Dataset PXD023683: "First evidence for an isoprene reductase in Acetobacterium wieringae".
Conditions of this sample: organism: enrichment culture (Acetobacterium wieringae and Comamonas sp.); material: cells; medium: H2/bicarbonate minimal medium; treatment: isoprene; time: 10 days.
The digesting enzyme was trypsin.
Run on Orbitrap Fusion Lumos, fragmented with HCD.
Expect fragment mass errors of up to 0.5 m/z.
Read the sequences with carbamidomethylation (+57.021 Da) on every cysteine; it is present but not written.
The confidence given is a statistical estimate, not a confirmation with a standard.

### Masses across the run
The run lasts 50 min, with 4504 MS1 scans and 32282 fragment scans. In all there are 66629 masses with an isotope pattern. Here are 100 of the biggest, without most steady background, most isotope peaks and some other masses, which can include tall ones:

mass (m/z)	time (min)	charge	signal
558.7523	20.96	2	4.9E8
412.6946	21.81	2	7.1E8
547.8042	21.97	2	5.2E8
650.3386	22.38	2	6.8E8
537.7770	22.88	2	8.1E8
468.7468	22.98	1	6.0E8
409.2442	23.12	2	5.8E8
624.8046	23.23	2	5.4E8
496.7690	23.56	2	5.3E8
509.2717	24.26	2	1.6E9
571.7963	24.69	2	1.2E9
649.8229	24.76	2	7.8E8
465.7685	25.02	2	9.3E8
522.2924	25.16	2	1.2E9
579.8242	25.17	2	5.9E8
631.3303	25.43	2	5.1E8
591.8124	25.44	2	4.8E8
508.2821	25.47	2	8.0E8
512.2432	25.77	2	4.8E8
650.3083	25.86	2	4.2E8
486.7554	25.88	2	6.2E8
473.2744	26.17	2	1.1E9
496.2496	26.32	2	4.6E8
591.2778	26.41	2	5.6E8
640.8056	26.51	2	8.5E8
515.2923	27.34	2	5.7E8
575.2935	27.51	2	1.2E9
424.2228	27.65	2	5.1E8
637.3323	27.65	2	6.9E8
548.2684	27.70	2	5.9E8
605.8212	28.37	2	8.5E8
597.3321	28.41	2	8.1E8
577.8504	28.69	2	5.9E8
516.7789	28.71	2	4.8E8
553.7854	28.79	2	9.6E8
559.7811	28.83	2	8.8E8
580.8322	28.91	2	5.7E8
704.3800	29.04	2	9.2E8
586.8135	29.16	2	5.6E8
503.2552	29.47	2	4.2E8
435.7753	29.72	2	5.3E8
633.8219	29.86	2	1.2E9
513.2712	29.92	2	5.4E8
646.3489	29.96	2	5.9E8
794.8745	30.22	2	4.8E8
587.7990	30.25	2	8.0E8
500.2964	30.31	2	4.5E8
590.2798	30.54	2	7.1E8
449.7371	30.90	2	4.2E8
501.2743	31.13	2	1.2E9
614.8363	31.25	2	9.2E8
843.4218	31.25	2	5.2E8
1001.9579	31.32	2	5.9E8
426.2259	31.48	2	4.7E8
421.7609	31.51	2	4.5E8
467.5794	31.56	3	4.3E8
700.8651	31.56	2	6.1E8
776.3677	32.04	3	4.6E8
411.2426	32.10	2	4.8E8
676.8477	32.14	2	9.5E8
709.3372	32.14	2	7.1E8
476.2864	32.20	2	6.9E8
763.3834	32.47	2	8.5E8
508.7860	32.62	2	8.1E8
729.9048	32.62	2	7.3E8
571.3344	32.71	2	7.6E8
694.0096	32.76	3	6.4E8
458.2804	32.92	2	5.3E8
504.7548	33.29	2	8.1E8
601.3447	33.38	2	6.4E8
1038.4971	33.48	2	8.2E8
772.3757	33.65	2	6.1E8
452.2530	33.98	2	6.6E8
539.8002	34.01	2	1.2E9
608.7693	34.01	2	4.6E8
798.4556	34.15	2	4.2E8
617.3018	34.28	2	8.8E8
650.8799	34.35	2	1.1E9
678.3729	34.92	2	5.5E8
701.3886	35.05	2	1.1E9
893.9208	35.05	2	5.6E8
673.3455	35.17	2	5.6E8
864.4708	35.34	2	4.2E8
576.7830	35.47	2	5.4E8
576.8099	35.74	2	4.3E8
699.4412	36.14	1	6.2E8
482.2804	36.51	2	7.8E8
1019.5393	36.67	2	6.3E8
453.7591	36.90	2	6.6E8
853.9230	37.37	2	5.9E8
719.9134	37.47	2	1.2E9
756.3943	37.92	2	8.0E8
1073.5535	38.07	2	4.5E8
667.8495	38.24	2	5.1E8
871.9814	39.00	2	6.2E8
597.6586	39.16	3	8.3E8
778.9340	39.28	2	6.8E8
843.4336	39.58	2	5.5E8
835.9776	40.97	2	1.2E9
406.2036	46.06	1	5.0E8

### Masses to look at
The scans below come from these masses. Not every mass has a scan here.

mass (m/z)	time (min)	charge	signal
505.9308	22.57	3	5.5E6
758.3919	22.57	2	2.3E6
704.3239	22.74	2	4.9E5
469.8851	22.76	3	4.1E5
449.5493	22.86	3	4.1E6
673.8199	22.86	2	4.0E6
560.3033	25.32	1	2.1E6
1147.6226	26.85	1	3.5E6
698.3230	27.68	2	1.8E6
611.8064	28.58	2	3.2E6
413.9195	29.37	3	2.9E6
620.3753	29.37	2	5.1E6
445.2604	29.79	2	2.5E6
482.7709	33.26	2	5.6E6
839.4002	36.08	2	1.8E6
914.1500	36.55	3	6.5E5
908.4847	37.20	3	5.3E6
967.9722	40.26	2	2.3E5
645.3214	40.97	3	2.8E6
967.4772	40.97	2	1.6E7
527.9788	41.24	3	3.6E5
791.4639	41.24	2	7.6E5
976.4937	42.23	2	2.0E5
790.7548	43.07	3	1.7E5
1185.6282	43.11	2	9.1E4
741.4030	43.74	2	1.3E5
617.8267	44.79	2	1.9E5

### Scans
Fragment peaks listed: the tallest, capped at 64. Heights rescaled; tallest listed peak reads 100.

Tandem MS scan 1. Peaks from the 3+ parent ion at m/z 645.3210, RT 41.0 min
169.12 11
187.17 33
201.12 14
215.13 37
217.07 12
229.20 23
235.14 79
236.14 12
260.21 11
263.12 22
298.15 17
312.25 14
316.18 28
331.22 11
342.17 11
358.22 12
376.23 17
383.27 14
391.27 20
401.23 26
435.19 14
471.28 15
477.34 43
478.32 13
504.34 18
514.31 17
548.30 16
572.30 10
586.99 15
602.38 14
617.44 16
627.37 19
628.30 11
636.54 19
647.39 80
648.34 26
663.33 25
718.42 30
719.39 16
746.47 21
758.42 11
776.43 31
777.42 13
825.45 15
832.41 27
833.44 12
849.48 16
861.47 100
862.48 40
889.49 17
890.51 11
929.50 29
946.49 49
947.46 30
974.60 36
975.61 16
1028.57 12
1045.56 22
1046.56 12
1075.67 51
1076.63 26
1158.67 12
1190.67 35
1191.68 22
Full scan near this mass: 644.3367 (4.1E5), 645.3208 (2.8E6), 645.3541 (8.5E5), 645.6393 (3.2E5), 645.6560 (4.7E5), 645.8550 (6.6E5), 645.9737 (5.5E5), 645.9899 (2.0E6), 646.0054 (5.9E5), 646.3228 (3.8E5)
Matched peaks: 376.23 [y3] | 477.34 [y4] | 647.39 [y6] | 718.42 [y7] | 832.41 [y8] | 946.49 [y9] | 1045.56 [y10] | 1158.67 [y11] | 636.54 [y12(2+)] | 263.12 [b2] | 435.19 [b4] | 548.30 [b5] | 663.33 [b6] | 776.43 [b7] | 889.49 [b8] | 358.22 [y3-H2O] | 572.30 [y5-H2O] | 929.50 [y9-NH3] | 1028.57 [y10-NH3] | 758.42 [b7-H2O] | 235.14 [a2] | 861.47 [a8] | 478.32 [y4 isotope] | 648.34 [y6 isotope] | 719.39 [y7 isotope] | 777.42 [b7 isotope] | 833.44 [y8 isotope] | 890.51 [b8 isotope] | 947.46 [y9 isotope] | 1046.56 [y10 isotope]
Proposed sequence: DFGDLDILVNNAGITNDK
Probability: 0.99

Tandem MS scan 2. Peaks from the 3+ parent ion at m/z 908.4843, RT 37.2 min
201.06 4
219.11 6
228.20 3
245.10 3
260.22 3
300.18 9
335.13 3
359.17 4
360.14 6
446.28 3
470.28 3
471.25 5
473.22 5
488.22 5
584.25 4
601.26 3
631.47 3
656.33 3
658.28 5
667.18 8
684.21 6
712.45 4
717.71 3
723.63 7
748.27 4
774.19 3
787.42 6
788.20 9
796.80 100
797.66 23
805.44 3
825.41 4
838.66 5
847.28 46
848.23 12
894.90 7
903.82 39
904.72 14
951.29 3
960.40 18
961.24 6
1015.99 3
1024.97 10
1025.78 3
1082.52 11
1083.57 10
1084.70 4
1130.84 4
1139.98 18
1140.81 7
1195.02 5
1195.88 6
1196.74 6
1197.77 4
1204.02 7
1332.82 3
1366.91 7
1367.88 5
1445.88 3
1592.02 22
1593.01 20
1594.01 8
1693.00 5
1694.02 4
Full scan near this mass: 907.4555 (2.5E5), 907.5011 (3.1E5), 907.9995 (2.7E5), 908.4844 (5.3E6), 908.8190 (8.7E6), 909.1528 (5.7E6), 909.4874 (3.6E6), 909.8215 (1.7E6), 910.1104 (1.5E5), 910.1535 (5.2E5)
Matched peaks: 260.22 [y2] | 712.45 [y7] | 1366.91 [y13] | 684.21 [y13(2+)] | 748.27 [y14(2+)] | 1592.02 [y15] | 796.80 [y15(2+)] | 1693.00 [y16] | 847.28 [y16(2+)] | 903.82 [y17(2+)] | 960.40 [y18(2+)] | 1024.97 [y19(2+)] | 1082.52 [y20(2+)] | 1139.98 [y21(2+)] | 1204.02 [y22(2+)] | 219.11 [b2] | 446.28 [b4] | 805.44 [b7] | 201.06 [b2-H2O] | 300.18 [b3-H2O] | 658.28 [b6-H2O] | 1367.88 [y13 isotope] | 1593.01 [y15 isotope] | 1694.02 [y16 isotope]
Proposed sequence: MSVQDDEILTPQGLINTRPVNAALK
Probability: 0.99

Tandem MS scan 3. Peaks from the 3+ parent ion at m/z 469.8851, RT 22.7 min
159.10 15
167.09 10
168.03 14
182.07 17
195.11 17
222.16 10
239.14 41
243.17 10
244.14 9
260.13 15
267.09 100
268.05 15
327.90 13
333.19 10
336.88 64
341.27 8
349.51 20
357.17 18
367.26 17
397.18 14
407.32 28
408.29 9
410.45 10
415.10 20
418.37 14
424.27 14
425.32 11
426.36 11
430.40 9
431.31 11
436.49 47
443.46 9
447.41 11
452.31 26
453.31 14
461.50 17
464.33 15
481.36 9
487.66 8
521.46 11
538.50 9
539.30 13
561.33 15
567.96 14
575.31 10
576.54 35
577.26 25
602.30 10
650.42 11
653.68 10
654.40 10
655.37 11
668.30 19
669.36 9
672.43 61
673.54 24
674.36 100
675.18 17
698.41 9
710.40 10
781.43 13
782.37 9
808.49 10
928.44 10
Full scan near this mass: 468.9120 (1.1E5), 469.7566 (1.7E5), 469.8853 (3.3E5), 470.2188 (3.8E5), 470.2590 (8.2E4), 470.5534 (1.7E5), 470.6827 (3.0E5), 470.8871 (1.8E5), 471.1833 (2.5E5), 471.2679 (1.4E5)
Matched peaks: 333.19 [y2] | 447.41 [y3] | 561.33 [y4] | 698.41 [y5] | 407.32 [y6(2+)] | 928.44 [y7] | 521.46 [y8(2+)] | 436.49 [y10(3+)] | 239.14 [b2] | 367.26 [b3] | 710.40 [b6] | 424.27 [b7(2+)] | 481.36 [b8(2+)] | 538.50 [b9(2+)] | 576.54 [y9-H2O(2+)] | 159.10 [W immonium]
Proposed sequence: THQIDDHNNWK
Probability: 0.99

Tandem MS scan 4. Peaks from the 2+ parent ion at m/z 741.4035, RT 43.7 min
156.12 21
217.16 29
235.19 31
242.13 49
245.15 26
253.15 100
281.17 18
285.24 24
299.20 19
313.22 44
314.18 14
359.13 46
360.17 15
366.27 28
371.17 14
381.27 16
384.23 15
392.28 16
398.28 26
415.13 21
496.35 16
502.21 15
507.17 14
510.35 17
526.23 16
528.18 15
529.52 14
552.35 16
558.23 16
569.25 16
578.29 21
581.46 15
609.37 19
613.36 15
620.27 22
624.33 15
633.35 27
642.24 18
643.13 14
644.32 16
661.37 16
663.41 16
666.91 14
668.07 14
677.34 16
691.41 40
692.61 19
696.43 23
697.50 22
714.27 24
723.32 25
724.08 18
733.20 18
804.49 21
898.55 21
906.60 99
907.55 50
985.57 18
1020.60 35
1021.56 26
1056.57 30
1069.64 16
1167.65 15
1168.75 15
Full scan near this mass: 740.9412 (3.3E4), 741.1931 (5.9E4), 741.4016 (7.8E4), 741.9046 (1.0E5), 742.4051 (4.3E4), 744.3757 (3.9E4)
Matched peaks: 156.12 [y1] | 253.15 [y2] | 366.27 [y3] | 985.57 [y8] | 1056.57 [y9] | 242.13 [b3] | 313.22 [b4] | 235.19 [y2-H2O] | 624.33 [y5-H2O] | 285.24 [a4] | 398.28 [a5]
Proposed sequence: AGIALADLDYIIPH
Probability: 0.99

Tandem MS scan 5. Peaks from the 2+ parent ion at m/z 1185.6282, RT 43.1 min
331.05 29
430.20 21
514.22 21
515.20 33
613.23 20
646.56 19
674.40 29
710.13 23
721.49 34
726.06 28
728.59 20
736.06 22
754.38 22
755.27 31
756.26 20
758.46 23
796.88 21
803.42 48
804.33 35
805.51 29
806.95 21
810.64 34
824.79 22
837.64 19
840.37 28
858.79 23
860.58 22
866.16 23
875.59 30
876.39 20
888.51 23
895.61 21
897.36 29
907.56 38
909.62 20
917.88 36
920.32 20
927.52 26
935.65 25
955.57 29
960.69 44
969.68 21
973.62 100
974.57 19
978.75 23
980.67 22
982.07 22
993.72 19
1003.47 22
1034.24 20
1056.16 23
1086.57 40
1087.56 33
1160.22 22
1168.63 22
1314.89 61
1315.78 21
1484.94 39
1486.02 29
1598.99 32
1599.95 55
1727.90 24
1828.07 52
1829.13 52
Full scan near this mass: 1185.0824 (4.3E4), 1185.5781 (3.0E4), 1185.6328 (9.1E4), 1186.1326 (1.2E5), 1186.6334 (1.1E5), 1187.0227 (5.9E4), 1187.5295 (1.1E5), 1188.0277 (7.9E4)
Matched peaks: 674.40 [y6] | 803.42 [y7] | 973.62 [y9] | 1086.57 [y10] | 1314.89 [y12] | 1484.94 [y14] | 1598.99 [y15] | 1828.07 [y17] | 331.05 [b3] | 430.20 [b4] | 955.57 [y9-H2O] | 754.38 [b7-H2O] | 1168.63 [b11-NH3] | 974.57 [y9 isotope] | 1087.56 [y10 isotope] | 1315.78 [y12 isotope] | 1486.02 [y14 isotope] | 1829.13 [y17 isotope]
Proposed sequence: SNEVLTQNGIEVIGIEASELVR
Probability: 0.90

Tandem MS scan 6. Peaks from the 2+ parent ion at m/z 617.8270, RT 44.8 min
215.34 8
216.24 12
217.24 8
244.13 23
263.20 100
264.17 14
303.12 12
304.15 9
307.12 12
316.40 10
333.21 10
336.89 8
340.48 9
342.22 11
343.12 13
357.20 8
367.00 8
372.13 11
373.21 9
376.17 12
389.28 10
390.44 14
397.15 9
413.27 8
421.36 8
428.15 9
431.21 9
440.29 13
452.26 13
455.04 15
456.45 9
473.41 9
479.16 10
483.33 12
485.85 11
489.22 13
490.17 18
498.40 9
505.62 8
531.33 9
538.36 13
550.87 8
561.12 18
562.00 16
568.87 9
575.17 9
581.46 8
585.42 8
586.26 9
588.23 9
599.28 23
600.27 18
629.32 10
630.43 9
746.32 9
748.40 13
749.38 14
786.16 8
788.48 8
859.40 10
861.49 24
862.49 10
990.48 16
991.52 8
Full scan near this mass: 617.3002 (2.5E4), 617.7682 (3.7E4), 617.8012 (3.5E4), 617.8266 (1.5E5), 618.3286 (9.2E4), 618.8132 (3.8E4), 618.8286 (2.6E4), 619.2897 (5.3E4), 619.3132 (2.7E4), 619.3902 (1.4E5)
Matched peaks: none made
Proposed sequence: none found

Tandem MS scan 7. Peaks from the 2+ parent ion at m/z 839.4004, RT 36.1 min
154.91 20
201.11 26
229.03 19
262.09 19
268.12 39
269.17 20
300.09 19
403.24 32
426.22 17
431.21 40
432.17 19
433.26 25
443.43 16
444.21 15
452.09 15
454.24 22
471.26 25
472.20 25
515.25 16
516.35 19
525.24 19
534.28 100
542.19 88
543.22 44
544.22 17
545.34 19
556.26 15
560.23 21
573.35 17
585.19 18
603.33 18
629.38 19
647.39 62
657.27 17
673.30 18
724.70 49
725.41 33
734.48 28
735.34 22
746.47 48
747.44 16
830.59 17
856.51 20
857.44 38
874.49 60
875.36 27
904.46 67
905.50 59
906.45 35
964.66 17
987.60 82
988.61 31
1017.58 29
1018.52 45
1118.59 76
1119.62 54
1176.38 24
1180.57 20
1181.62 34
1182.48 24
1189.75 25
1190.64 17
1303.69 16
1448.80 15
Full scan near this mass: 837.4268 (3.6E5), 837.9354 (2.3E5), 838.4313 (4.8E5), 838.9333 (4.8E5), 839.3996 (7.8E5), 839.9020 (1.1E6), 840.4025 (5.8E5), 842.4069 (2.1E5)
Matched peaks: 262.09 [y2] | 433.26 [y4] | 534.28 [y5] | 647.39 [y6] | 746.47 [y7] | 874.49 [y8] | 987.60 [y9] | 1118.59 [y10] | 1189.75 [y11] | 1303.69 [y12] | 560.23 [b5] | 516.35 [y5-H2O] | 629.38 [y6-H2O] | 856.51 [y8-H2O] | 857.44 [y8-NH3] | 471.26 [b4-H2O] | 472.20 [b4-NH3] | 542.19 [b5-H2O] | 673.30 [b6-H2O] | 830.59 [parent-H2O(2+)] | 747.44 [y7 isotope] | 875.36 [y8 isotope] | 988.61 [y9 isotope] | 1119.62 [y10 isotope] | 1190.64 [y11 isotope]
Proposed sequence: EMNNAMIQVITGNDK
Probability: 0.99

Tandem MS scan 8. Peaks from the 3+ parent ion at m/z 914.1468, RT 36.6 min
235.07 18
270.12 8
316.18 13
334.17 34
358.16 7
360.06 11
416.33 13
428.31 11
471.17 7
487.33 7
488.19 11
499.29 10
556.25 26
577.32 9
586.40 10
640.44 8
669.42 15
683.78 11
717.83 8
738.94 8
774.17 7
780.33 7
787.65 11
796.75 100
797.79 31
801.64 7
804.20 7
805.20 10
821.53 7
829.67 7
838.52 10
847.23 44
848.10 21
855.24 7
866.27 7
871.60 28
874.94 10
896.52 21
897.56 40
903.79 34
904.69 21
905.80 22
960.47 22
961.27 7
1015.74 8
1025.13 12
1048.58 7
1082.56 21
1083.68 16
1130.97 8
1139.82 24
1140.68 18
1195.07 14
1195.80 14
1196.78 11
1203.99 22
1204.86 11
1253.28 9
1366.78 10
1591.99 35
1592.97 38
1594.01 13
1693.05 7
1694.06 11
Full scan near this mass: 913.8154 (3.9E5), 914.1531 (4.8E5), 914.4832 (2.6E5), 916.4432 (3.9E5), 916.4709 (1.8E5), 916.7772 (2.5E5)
Compared with scan 2, this peptide measures about 16.99 Da heavier. Shared peaks include that scan's y13, y15(2+), y16(2+), y17(2+), y18(2+), y19(2+), y20(2+) and y22(2+).
Matched peaks: 1366.78 [y13] | 1592.97 [y15] | 796.75 [y15(2+)] | 1694.06 [y16] | 847.23 [y16(2+)] | 903.79 [y17(2+)] | 960.47 [y18(2+)] | 1025.13 [y19(2+)] | 1082.56 [y20(2+)] | 1203.99 [y22(2+)] | 235.07 [b2] | 334.17 [b3] | 577.32 [b5] | 821.53 [b7] | 829.67 [b15(2+)] | 838.52 [y16-H2O(2+)] | 316.18 [b3-H2O] | 804.20 [b7-NH3] | 499.29 [y5-NH3 or y14(3+)] | 683.78 [y13(2+) or y19(3+)] | 1594.01 [y15 isotope]
Proposed sequence: M[+15.9949]SVQDDEILTPQ[+0.9840]GLINTRPVNAALK
Probability: 0.85

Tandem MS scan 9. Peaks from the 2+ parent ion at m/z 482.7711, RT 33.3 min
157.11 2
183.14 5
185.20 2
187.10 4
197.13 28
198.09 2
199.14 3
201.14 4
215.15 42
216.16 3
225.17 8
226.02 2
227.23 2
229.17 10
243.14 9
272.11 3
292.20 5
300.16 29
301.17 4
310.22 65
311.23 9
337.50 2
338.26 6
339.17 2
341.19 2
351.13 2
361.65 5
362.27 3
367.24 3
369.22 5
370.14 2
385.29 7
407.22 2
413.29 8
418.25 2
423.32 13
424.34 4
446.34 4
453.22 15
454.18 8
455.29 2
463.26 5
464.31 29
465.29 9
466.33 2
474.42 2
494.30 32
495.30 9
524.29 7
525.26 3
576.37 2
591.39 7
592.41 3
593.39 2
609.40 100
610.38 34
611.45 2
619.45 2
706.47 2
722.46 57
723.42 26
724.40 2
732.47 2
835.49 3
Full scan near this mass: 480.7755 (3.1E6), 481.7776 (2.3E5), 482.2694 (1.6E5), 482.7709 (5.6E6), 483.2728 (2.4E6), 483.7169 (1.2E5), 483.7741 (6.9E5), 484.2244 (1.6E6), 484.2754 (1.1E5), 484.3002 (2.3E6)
Matched peaks: 310.22 [y2] | 423.32 [y3] | 494.30 [y4] | 609.40 [y5] | 722.46 [y6] | 835.49 [y7] | 418.25 [y7(2+)] | 243.14 [b2] | 292.20 [y2-H2O] | 591.39 [y5-H2O] | 225.17 [b2-H2O] | 338.26 [b3-H2O] | 453.22 [b4-H2O] | 524.29 [b5-H2O] | 215.15 [a2] | 424.34 [y3 isotope] | 495.30 [y4 isotope] | 525.26 [b5-H2O isotope] | 610.38 [y5 isotope] | 723.42 [y6 isotope]
Proposed sequence: ELIDAIYK
Probability: 0.99

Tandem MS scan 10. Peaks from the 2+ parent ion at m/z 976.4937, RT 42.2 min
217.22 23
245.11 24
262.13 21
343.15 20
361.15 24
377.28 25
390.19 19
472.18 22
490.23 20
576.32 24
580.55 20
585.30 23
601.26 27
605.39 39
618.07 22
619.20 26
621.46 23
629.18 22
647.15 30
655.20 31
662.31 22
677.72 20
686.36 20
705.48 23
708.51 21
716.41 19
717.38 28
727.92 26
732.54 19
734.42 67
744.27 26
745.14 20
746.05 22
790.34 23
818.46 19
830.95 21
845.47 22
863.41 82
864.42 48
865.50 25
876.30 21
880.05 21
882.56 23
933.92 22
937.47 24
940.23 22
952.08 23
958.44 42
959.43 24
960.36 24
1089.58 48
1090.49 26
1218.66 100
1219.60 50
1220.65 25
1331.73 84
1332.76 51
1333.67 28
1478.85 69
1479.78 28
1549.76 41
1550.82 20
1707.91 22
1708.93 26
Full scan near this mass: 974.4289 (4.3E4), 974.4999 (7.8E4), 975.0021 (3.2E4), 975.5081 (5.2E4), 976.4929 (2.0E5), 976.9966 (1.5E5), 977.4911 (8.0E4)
Matched peaks: 262.13 [y2] | 390.19 [y3] | 605.39 [y5] | 1089.58 [y9] | 1218.66 [y10] | 1331.73 [y11] | 1478.85 [y12] | 1549.76 [y13] | 1707.91 [y15] | 621.46 [b6] | 716.41 [b7-H2O] | 217.22 [a2] | 245.11 [b2 or y2-NH3] | 717.38 [y6-NH3 or b7-NH3] | 734.42 [y6 or b7] | 863.41 [y7 or b8] | 958.44 [b9-H2O or y8-H2O] | 1090.49 [y9 isotope] | 1219.60 [y10 isotope] | 1332.76 [y11 isotope] | 1479.78 [y12 isotope] | 1550.82 [y13 isotope] | 1708.93 [y15 isotope]
Proposed sequence: IMSAAFIEILEESQQSR
Probability: 0.99

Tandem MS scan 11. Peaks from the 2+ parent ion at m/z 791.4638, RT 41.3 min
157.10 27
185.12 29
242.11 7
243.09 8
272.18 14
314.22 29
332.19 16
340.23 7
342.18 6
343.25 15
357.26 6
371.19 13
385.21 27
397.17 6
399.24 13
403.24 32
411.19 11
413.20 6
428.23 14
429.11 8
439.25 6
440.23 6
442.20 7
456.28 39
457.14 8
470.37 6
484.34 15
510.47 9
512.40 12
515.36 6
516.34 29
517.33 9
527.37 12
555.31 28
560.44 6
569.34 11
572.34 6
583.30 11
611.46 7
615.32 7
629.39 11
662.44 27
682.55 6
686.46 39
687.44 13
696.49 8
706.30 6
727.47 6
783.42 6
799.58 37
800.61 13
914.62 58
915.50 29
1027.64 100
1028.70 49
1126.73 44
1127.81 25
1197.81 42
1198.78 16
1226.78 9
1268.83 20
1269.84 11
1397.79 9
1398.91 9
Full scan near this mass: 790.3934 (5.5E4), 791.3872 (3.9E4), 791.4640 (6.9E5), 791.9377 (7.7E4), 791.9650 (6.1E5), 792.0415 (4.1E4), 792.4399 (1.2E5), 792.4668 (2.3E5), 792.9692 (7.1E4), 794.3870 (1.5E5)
Matched peaks: 332.19 [y3] | 403.24 [y4] | 516.34 [y5] | 629.39 [y6] | 686.46 [y7] | 799.58 [y8] | 914.62 [y9] | 1027.64 [y10] | 1126.73 [y11] | 1197.81 [y12] | 1268.83 [y13] | 1397.79 [y14] | 185.12 [b2] | 314.22 [b3] | 385.21 [b4] | 456.28 [b5] | 555.31 [b6] | 783.42 [b8] | 611.46 [y6-H2O] | 439.25 [b5-NH3] | 157.10 [a2] | 357.26 [a4] | 428.23 [a5] | 527.37 [a6] | 457.14 [b5 isotope] | 517.33 [y5 isotope] | 687.44 [y7 isotope] | 800.61 [y8 isotope] | 915.50 [y9 isotope] | 1028.70 [y10 isotope] | 1127.81 [y11 isotope] | 1198.78 [y12 isotope] | 1269.84 [y13 isotope] | 1398.91 [y14 isotope]
Proposed sequence: ALEAAVIDLGIIAGQK
Probability: 0.99

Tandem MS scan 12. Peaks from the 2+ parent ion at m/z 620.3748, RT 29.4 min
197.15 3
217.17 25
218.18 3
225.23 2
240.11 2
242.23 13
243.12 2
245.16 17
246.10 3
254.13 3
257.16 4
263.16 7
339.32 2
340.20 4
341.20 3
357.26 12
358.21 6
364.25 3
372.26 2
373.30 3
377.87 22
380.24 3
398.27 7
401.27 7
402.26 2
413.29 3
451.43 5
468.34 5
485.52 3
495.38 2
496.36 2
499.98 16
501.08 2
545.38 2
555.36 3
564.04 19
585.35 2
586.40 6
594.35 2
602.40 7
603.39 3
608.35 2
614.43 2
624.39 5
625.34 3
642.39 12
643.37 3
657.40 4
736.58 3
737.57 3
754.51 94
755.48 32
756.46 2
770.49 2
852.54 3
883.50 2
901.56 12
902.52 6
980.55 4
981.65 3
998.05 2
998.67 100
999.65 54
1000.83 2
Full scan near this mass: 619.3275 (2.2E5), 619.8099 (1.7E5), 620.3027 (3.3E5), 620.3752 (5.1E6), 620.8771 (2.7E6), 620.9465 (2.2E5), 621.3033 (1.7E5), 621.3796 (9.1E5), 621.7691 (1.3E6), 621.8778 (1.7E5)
Matched peaks: 357.26 [y3] | 586.40 [y5] | 657.40 [y6] | 754.51 [y7] | 377.87 [y7(2+)] | 901.56 [y8] | 998.67 [y9] | 499.98 [y9(2+)] | 564.04 [y10(2+)] | 242.23 [b2] | 340.20 [y3-NH3] | 225.23 [b2-NH3] | 902.52 [y8 isotope] | 999.65 [y9 isotope]
Proposed sequence: IKPFPATQPLK
Probability: 0.99

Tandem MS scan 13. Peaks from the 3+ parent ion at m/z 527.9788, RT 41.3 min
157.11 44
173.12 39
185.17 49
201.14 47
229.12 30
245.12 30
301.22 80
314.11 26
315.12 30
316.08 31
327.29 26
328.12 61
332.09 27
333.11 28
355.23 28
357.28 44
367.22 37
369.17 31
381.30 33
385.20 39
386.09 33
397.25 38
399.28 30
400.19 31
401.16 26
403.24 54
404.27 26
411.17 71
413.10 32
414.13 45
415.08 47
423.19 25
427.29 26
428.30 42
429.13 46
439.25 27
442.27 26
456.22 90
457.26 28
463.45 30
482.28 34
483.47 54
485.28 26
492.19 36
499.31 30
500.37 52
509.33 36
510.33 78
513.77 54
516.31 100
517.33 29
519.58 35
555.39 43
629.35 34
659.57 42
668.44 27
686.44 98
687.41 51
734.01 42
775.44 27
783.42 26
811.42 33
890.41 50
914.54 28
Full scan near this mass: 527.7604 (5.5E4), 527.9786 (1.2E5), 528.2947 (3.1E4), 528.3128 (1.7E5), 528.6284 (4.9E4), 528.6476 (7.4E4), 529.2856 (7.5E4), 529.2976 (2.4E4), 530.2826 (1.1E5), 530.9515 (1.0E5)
Same neutral mass as scan 11, at another charge and at about the same time. Shared peaks include scan 11's b6, b8, y3, y4, y5, y6, y7 and y9.
Matched peaks: 332.09 [y3] | 403.24 [y4] | 516.31 [y5] | 629.35 [y6] | 686.44 [y7] | 400.19 [y8(2+)] | 914.54 [y9] | 185.17 [b2] | 314.11 [b3] | 385.20 [b4] | 456.22 [b5] | 555.39 [b6] | 668.44 [b7] | 783.42 [b8] | 499.31 [y5-NH3] | 367.22 [b4-H2O] | 157.11 [a2] | 457.26 [b5 isotope] | 517.33 [y5 isotope] | 687.41 [y7 isotope]
Proposed sequence: ALEAAVIDLGIIAGQK
Probability: 0.99

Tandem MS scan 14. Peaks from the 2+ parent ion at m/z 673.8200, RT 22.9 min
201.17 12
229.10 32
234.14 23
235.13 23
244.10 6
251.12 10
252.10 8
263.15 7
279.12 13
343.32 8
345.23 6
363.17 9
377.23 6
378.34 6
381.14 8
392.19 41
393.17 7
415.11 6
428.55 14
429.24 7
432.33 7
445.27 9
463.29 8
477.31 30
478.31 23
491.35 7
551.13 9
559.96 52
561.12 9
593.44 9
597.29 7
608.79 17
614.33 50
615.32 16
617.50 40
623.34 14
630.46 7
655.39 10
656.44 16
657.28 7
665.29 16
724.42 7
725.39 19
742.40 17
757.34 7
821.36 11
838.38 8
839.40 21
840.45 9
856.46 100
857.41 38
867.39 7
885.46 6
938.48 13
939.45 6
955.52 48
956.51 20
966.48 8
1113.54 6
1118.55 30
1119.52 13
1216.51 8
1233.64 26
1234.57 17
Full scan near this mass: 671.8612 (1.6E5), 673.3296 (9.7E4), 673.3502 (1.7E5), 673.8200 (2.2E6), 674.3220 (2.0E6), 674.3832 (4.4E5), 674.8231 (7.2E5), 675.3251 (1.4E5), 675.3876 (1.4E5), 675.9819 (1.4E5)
Matched peaks: 234.14 [y2] | 363.17 [y3] | 477.31 [y4] | 614.33 [y5] | 742.40 [y6] | 856.46 [y7] | 955.52 [y8] | 1118.55 [y9] | 559.96 [y9(2+)] | 1233.64 [y10] | 617.50 [y10(2+)] | 229.10 [b2] | 392.19 [b3] | 491.35 [b4] | 1113.54 [b9] | 345.23 [y3-H2O] | 597.29 [y5-NH3] | 724.42 [y6-H2O] | 725.39 [y6-NH3] | 838.38 [y7-H2O] | 839.40 [y7-NH3] | 938.48 [y8-NH3] | 1216.51 [y10-NH3] | 966.48 [b8-H2O] | 201.17 [a2] | 463.29 [a4] | 393.17 [b3 isotope] | 615.32 [y5 isotope] | 840.45 [y7-NH3 isotope] | 857.41 [y7 isotope] | 939.45 [y8-NH3 isotope] | 956.51 [y8 isotope] | 1119.52 [y9 isotope] | 1234.57 [y10 isotope]
Proposed sequence: IDYVNQHNESK
Probability: 0.99

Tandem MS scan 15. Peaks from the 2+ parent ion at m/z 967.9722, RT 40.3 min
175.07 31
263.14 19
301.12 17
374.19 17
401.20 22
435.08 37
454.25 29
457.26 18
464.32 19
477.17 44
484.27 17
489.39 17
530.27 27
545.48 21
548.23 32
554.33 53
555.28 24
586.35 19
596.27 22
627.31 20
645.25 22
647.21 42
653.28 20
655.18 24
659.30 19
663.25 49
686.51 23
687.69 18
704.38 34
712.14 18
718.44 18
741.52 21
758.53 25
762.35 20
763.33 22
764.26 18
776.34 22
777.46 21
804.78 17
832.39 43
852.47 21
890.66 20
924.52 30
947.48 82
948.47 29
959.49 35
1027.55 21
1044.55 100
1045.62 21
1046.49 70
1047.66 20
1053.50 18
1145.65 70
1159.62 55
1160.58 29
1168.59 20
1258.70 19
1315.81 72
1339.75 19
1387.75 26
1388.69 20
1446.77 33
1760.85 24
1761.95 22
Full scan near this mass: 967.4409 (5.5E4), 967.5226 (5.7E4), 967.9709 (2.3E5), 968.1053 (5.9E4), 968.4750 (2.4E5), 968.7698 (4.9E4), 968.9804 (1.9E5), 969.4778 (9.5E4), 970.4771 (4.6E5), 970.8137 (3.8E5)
Relative to scan 1, this peptide measures about 0.99 Da heavier. Shared peaks include that scan's b4, b5, b6, b7, y4, y6, y7 and y8.
Matched peaks: 477.17 [y4] | 647.21 [y6] | 718.44 [y7] | 832.39 [y8] | 947.48 [y9] | 1046.49 [y10] | 1159.62 [y11] | 1387.75 [y13] | 263.14 [b2] | 435.08 [b4] | 548.23 [b5] | 663.25 [b6] | 776.34 [b7] | 530.27 [b5-H2O] | 645.25 [b6-H2O] | 1760.85 [a17] | 948.47 [y9 isotope] | 1047.66 [y10 isotope] | 1160.58 [y11 isotope] | 1388.69 [y13 isotope]
Proposed sequence: DFGDLDILVN[+0.9840]NAGITNDK
Probability: 0.95

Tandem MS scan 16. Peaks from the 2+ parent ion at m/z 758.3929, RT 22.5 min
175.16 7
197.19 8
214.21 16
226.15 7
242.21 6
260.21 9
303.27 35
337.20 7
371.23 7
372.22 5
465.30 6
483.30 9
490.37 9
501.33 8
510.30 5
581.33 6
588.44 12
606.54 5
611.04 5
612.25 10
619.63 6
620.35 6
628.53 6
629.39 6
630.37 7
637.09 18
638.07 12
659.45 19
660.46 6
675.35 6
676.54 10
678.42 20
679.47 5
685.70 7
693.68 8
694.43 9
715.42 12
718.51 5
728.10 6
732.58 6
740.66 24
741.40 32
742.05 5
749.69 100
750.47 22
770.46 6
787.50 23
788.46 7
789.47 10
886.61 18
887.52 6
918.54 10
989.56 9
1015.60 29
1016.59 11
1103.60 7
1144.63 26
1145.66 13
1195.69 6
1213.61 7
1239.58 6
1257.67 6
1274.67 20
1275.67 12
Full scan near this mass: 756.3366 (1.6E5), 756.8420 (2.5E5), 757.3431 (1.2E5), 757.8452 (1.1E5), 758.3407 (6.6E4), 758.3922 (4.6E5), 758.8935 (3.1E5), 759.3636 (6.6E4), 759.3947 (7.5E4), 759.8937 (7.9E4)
Matched peaks: 175.16 [y1] | 303.27 [y2] | 588.44 [y5] | 659.45 [y6] | 787.50 [y7] | 886.61 [y8] | 1015.60 [y9] | 1144.63 [y10] | 637.09 [y11(2+)] | 372.22 [b3] | 501.33 [b4] | 630.37 [b5] | 1213.61 [b11] | 770.46 [y7-NH3] | 226.15 [b2-H2O] | 483.30 [b4-H2O] | 612.25 [b5-H2O] | 1195.69 [b11-H2O] | 749.69 [parent-H2O(2+)] | 660.46 [y6 isotope] | 788.46 [y7 isotope] | 887.52 [y8 isotope] | 1016.59 [y9 isotope] | 1145.66 [y10 isotope]
Proposed sequence: ENKEEVQAGLDKR
Probability: 0.99

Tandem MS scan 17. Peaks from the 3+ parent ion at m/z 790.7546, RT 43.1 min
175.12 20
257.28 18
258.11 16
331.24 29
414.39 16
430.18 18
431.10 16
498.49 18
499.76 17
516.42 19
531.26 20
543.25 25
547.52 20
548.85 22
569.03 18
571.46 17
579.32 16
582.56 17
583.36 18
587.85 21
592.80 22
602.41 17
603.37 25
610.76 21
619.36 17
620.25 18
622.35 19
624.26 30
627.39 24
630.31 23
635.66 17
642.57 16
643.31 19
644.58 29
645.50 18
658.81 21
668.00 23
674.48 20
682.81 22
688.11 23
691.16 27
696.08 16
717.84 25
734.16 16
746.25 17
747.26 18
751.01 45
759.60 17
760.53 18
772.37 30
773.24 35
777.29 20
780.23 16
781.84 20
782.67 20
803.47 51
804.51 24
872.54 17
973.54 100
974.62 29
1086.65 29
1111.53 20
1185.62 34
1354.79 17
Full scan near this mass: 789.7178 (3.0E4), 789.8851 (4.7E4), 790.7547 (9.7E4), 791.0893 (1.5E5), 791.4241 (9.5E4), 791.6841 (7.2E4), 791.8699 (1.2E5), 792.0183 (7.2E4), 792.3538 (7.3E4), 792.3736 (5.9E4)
The same neutral mass as scan 5, in a different charge state and at about the same time. Recurring here: scan 5's b3, b4, y6, y7, y9 and y10.
Matched peaks: 175.12 [y1] | 516.42 [y4] | 603.37 [y5] | 674.48 [y6] | 803.47 [y7] | 973.54 [y9] | 1086.65 [y10] | 331.24 [b3] | 430.18 [b4] | 543.25 [b5] | 772.37 [b7] | 643.31 [b12(2+)] | 1185.62 [b11 or y11] | 804.51 [y7 isotope] | 974.62 [y9 isotope]
Proposed sequence: SNEVLTQNGIEVIGIEASELVR
Probability: 0.99

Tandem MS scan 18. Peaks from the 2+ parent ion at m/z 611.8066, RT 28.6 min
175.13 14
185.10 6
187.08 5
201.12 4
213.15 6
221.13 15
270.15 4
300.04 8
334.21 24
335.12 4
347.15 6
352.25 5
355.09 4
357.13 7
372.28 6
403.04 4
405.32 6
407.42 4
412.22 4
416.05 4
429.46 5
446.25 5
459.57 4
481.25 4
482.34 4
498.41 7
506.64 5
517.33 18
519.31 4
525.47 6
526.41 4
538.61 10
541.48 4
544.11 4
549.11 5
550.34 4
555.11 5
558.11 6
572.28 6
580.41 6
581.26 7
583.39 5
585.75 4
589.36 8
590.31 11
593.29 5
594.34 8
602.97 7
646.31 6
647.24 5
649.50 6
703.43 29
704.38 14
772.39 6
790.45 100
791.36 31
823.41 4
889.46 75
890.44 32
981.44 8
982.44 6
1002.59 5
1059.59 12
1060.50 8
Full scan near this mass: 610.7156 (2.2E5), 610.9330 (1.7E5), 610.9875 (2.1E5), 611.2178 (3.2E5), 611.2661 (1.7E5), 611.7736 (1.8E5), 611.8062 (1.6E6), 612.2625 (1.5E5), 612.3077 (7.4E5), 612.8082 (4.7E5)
Matched peaks: 175.13 [y1] | 347.15 [y3] | 446.25 [y4] | 517.33 [y5] | 646.31 [y6] | 703.43 [y7] | 352.25 [y7(2+)] | 790.45 [y8] | 889.46 [y9] | 1002.59 [y10] | 1059.59 [y11] | 221.13 [b2] | 334.21 [b3] | 772.39 [y8-H2O] | 405.32 [a4] | 704.38 [y7 isotope] | 791.36 [y8 isotope] | 890.44 [y9 isotope] | 1060.50 [y11 isotope]
Proposed sequence: YGIVSGEAVGDR
Probability: 0.99

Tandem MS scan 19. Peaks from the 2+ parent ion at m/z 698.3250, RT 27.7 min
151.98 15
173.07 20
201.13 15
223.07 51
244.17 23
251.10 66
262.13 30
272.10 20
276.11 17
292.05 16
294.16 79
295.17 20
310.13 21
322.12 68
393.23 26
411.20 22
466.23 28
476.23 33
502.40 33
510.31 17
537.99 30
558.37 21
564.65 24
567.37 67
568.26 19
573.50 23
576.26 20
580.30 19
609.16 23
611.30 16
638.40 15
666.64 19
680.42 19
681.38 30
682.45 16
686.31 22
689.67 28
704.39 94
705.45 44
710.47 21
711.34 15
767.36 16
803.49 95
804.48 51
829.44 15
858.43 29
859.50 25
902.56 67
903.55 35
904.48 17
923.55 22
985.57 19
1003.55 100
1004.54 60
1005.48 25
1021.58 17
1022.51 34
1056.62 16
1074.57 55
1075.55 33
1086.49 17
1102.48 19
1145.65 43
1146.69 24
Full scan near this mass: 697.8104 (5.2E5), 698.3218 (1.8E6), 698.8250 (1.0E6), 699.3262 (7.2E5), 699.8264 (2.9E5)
Matched peaks: none made
Proposed sequence: unassigned

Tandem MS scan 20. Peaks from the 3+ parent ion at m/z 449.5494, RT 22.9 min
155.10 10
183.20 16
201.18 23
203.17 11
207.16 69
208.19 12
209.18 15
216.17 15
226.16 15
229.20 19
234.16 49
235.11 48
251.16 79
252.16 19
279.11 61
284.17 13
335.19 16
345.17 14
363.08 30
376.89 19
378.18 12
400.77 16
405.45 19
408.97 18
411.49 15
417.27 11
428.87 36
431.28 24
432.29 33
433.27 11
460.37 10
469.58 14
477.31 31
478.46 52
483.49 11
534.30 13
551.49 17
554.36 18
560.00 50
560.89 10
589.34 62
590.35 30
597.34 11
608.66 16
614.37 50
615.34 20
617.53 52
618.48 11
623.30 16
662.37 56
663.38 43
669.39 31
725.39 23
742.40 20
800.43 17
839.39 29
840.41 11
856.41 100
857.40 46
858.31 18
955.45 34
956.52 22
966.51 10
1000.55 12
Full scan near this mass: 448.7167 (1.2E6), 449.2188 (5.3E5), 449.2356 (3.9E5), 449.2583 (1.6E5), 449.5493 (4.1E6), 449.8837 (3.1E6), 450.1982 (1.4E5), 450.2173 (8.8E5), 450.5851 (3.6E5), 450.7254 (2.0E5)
The same neutral mass as scan 14, in a different charge state and at about the same time. The peaks in common include scan 14's y3, y4, y5, y6, y7, y8, y9(2+) and y10(2+).
Matched peaks: 234.16 [y2] | 363.08 [y3] | 477.31 [y4] | 614.37 [y5] | 742.40 [y6] | 856.41 [y7] | 428.87 [y7(2+)] | 955.45 [y8] | 478.46 [y8(2+)] | 560.00 [y9(2+)] | 617.53 [y10(2+)] | 229.20 [b2] | 216.17 [y2-H2O] | 345.17 [y3-H2O] | 839.39 [y7-NH3] | 201.18 [a2] | 615.34 [y5 isotope] | 840.41 [y7-NH3 isotope] | 857.40 [y7 isotope] | 956.52 [y8 isotope]
Proposed sequence: IDYVNQHNESK
Probability: 0.99

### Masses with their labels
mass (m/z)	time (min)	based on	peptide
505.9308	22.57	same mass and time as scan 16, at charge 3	ENKEEVQAGLDKR
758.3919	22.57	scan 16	ENKEEVQAGLDKR
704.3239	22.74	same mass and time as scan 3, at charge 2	THQIDDHNNWK
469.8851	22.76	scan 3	THQIDDHNNWK
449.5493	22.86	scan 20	IDYVNQHNESK
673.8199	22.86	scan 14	IDYVNQHNESK
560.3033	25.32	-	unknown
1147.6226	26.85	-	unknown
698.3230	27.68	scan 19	unknown
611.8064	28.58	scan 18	YGIVSGEAVGDR
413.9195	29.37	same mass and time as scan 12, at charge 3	IKPFPATQPLK
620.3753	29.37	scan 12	IKPFPATQPLK
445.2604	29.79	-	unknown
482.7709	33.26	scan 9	ELIDAIYK
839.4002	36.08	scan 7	EMNNAMIQVITGNDK
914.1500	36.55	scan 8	M[+15.9949]SVQDDEILTPQ[+0.9840]GLINTRPVNAALK
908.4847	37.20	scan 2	MSVQDDEILTPQGLINTRPVNAALK
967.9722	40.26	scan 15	DFGDLDILVN[+0.9840]NAGITNDK
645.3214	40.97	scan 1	DFGDLDILVNNAGITNDK
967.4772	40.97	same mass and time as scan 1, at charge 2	DFGDLDILVNNAGITNDK
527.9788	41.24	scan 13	ALEAAVIDLGIIAGQK
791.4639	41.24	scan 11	ALEAAVIDLGIIAGQK
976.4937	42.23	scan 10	IMSAAFIEILEESQQSR
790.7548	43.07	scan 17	SNEVLTQNGIEVIGIEASELVR
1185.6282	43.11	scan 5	SNEVLTQNGIEVIGIEASELVR
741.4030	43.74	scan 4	AGIALADLDYIIPH
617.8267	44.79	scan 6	unknown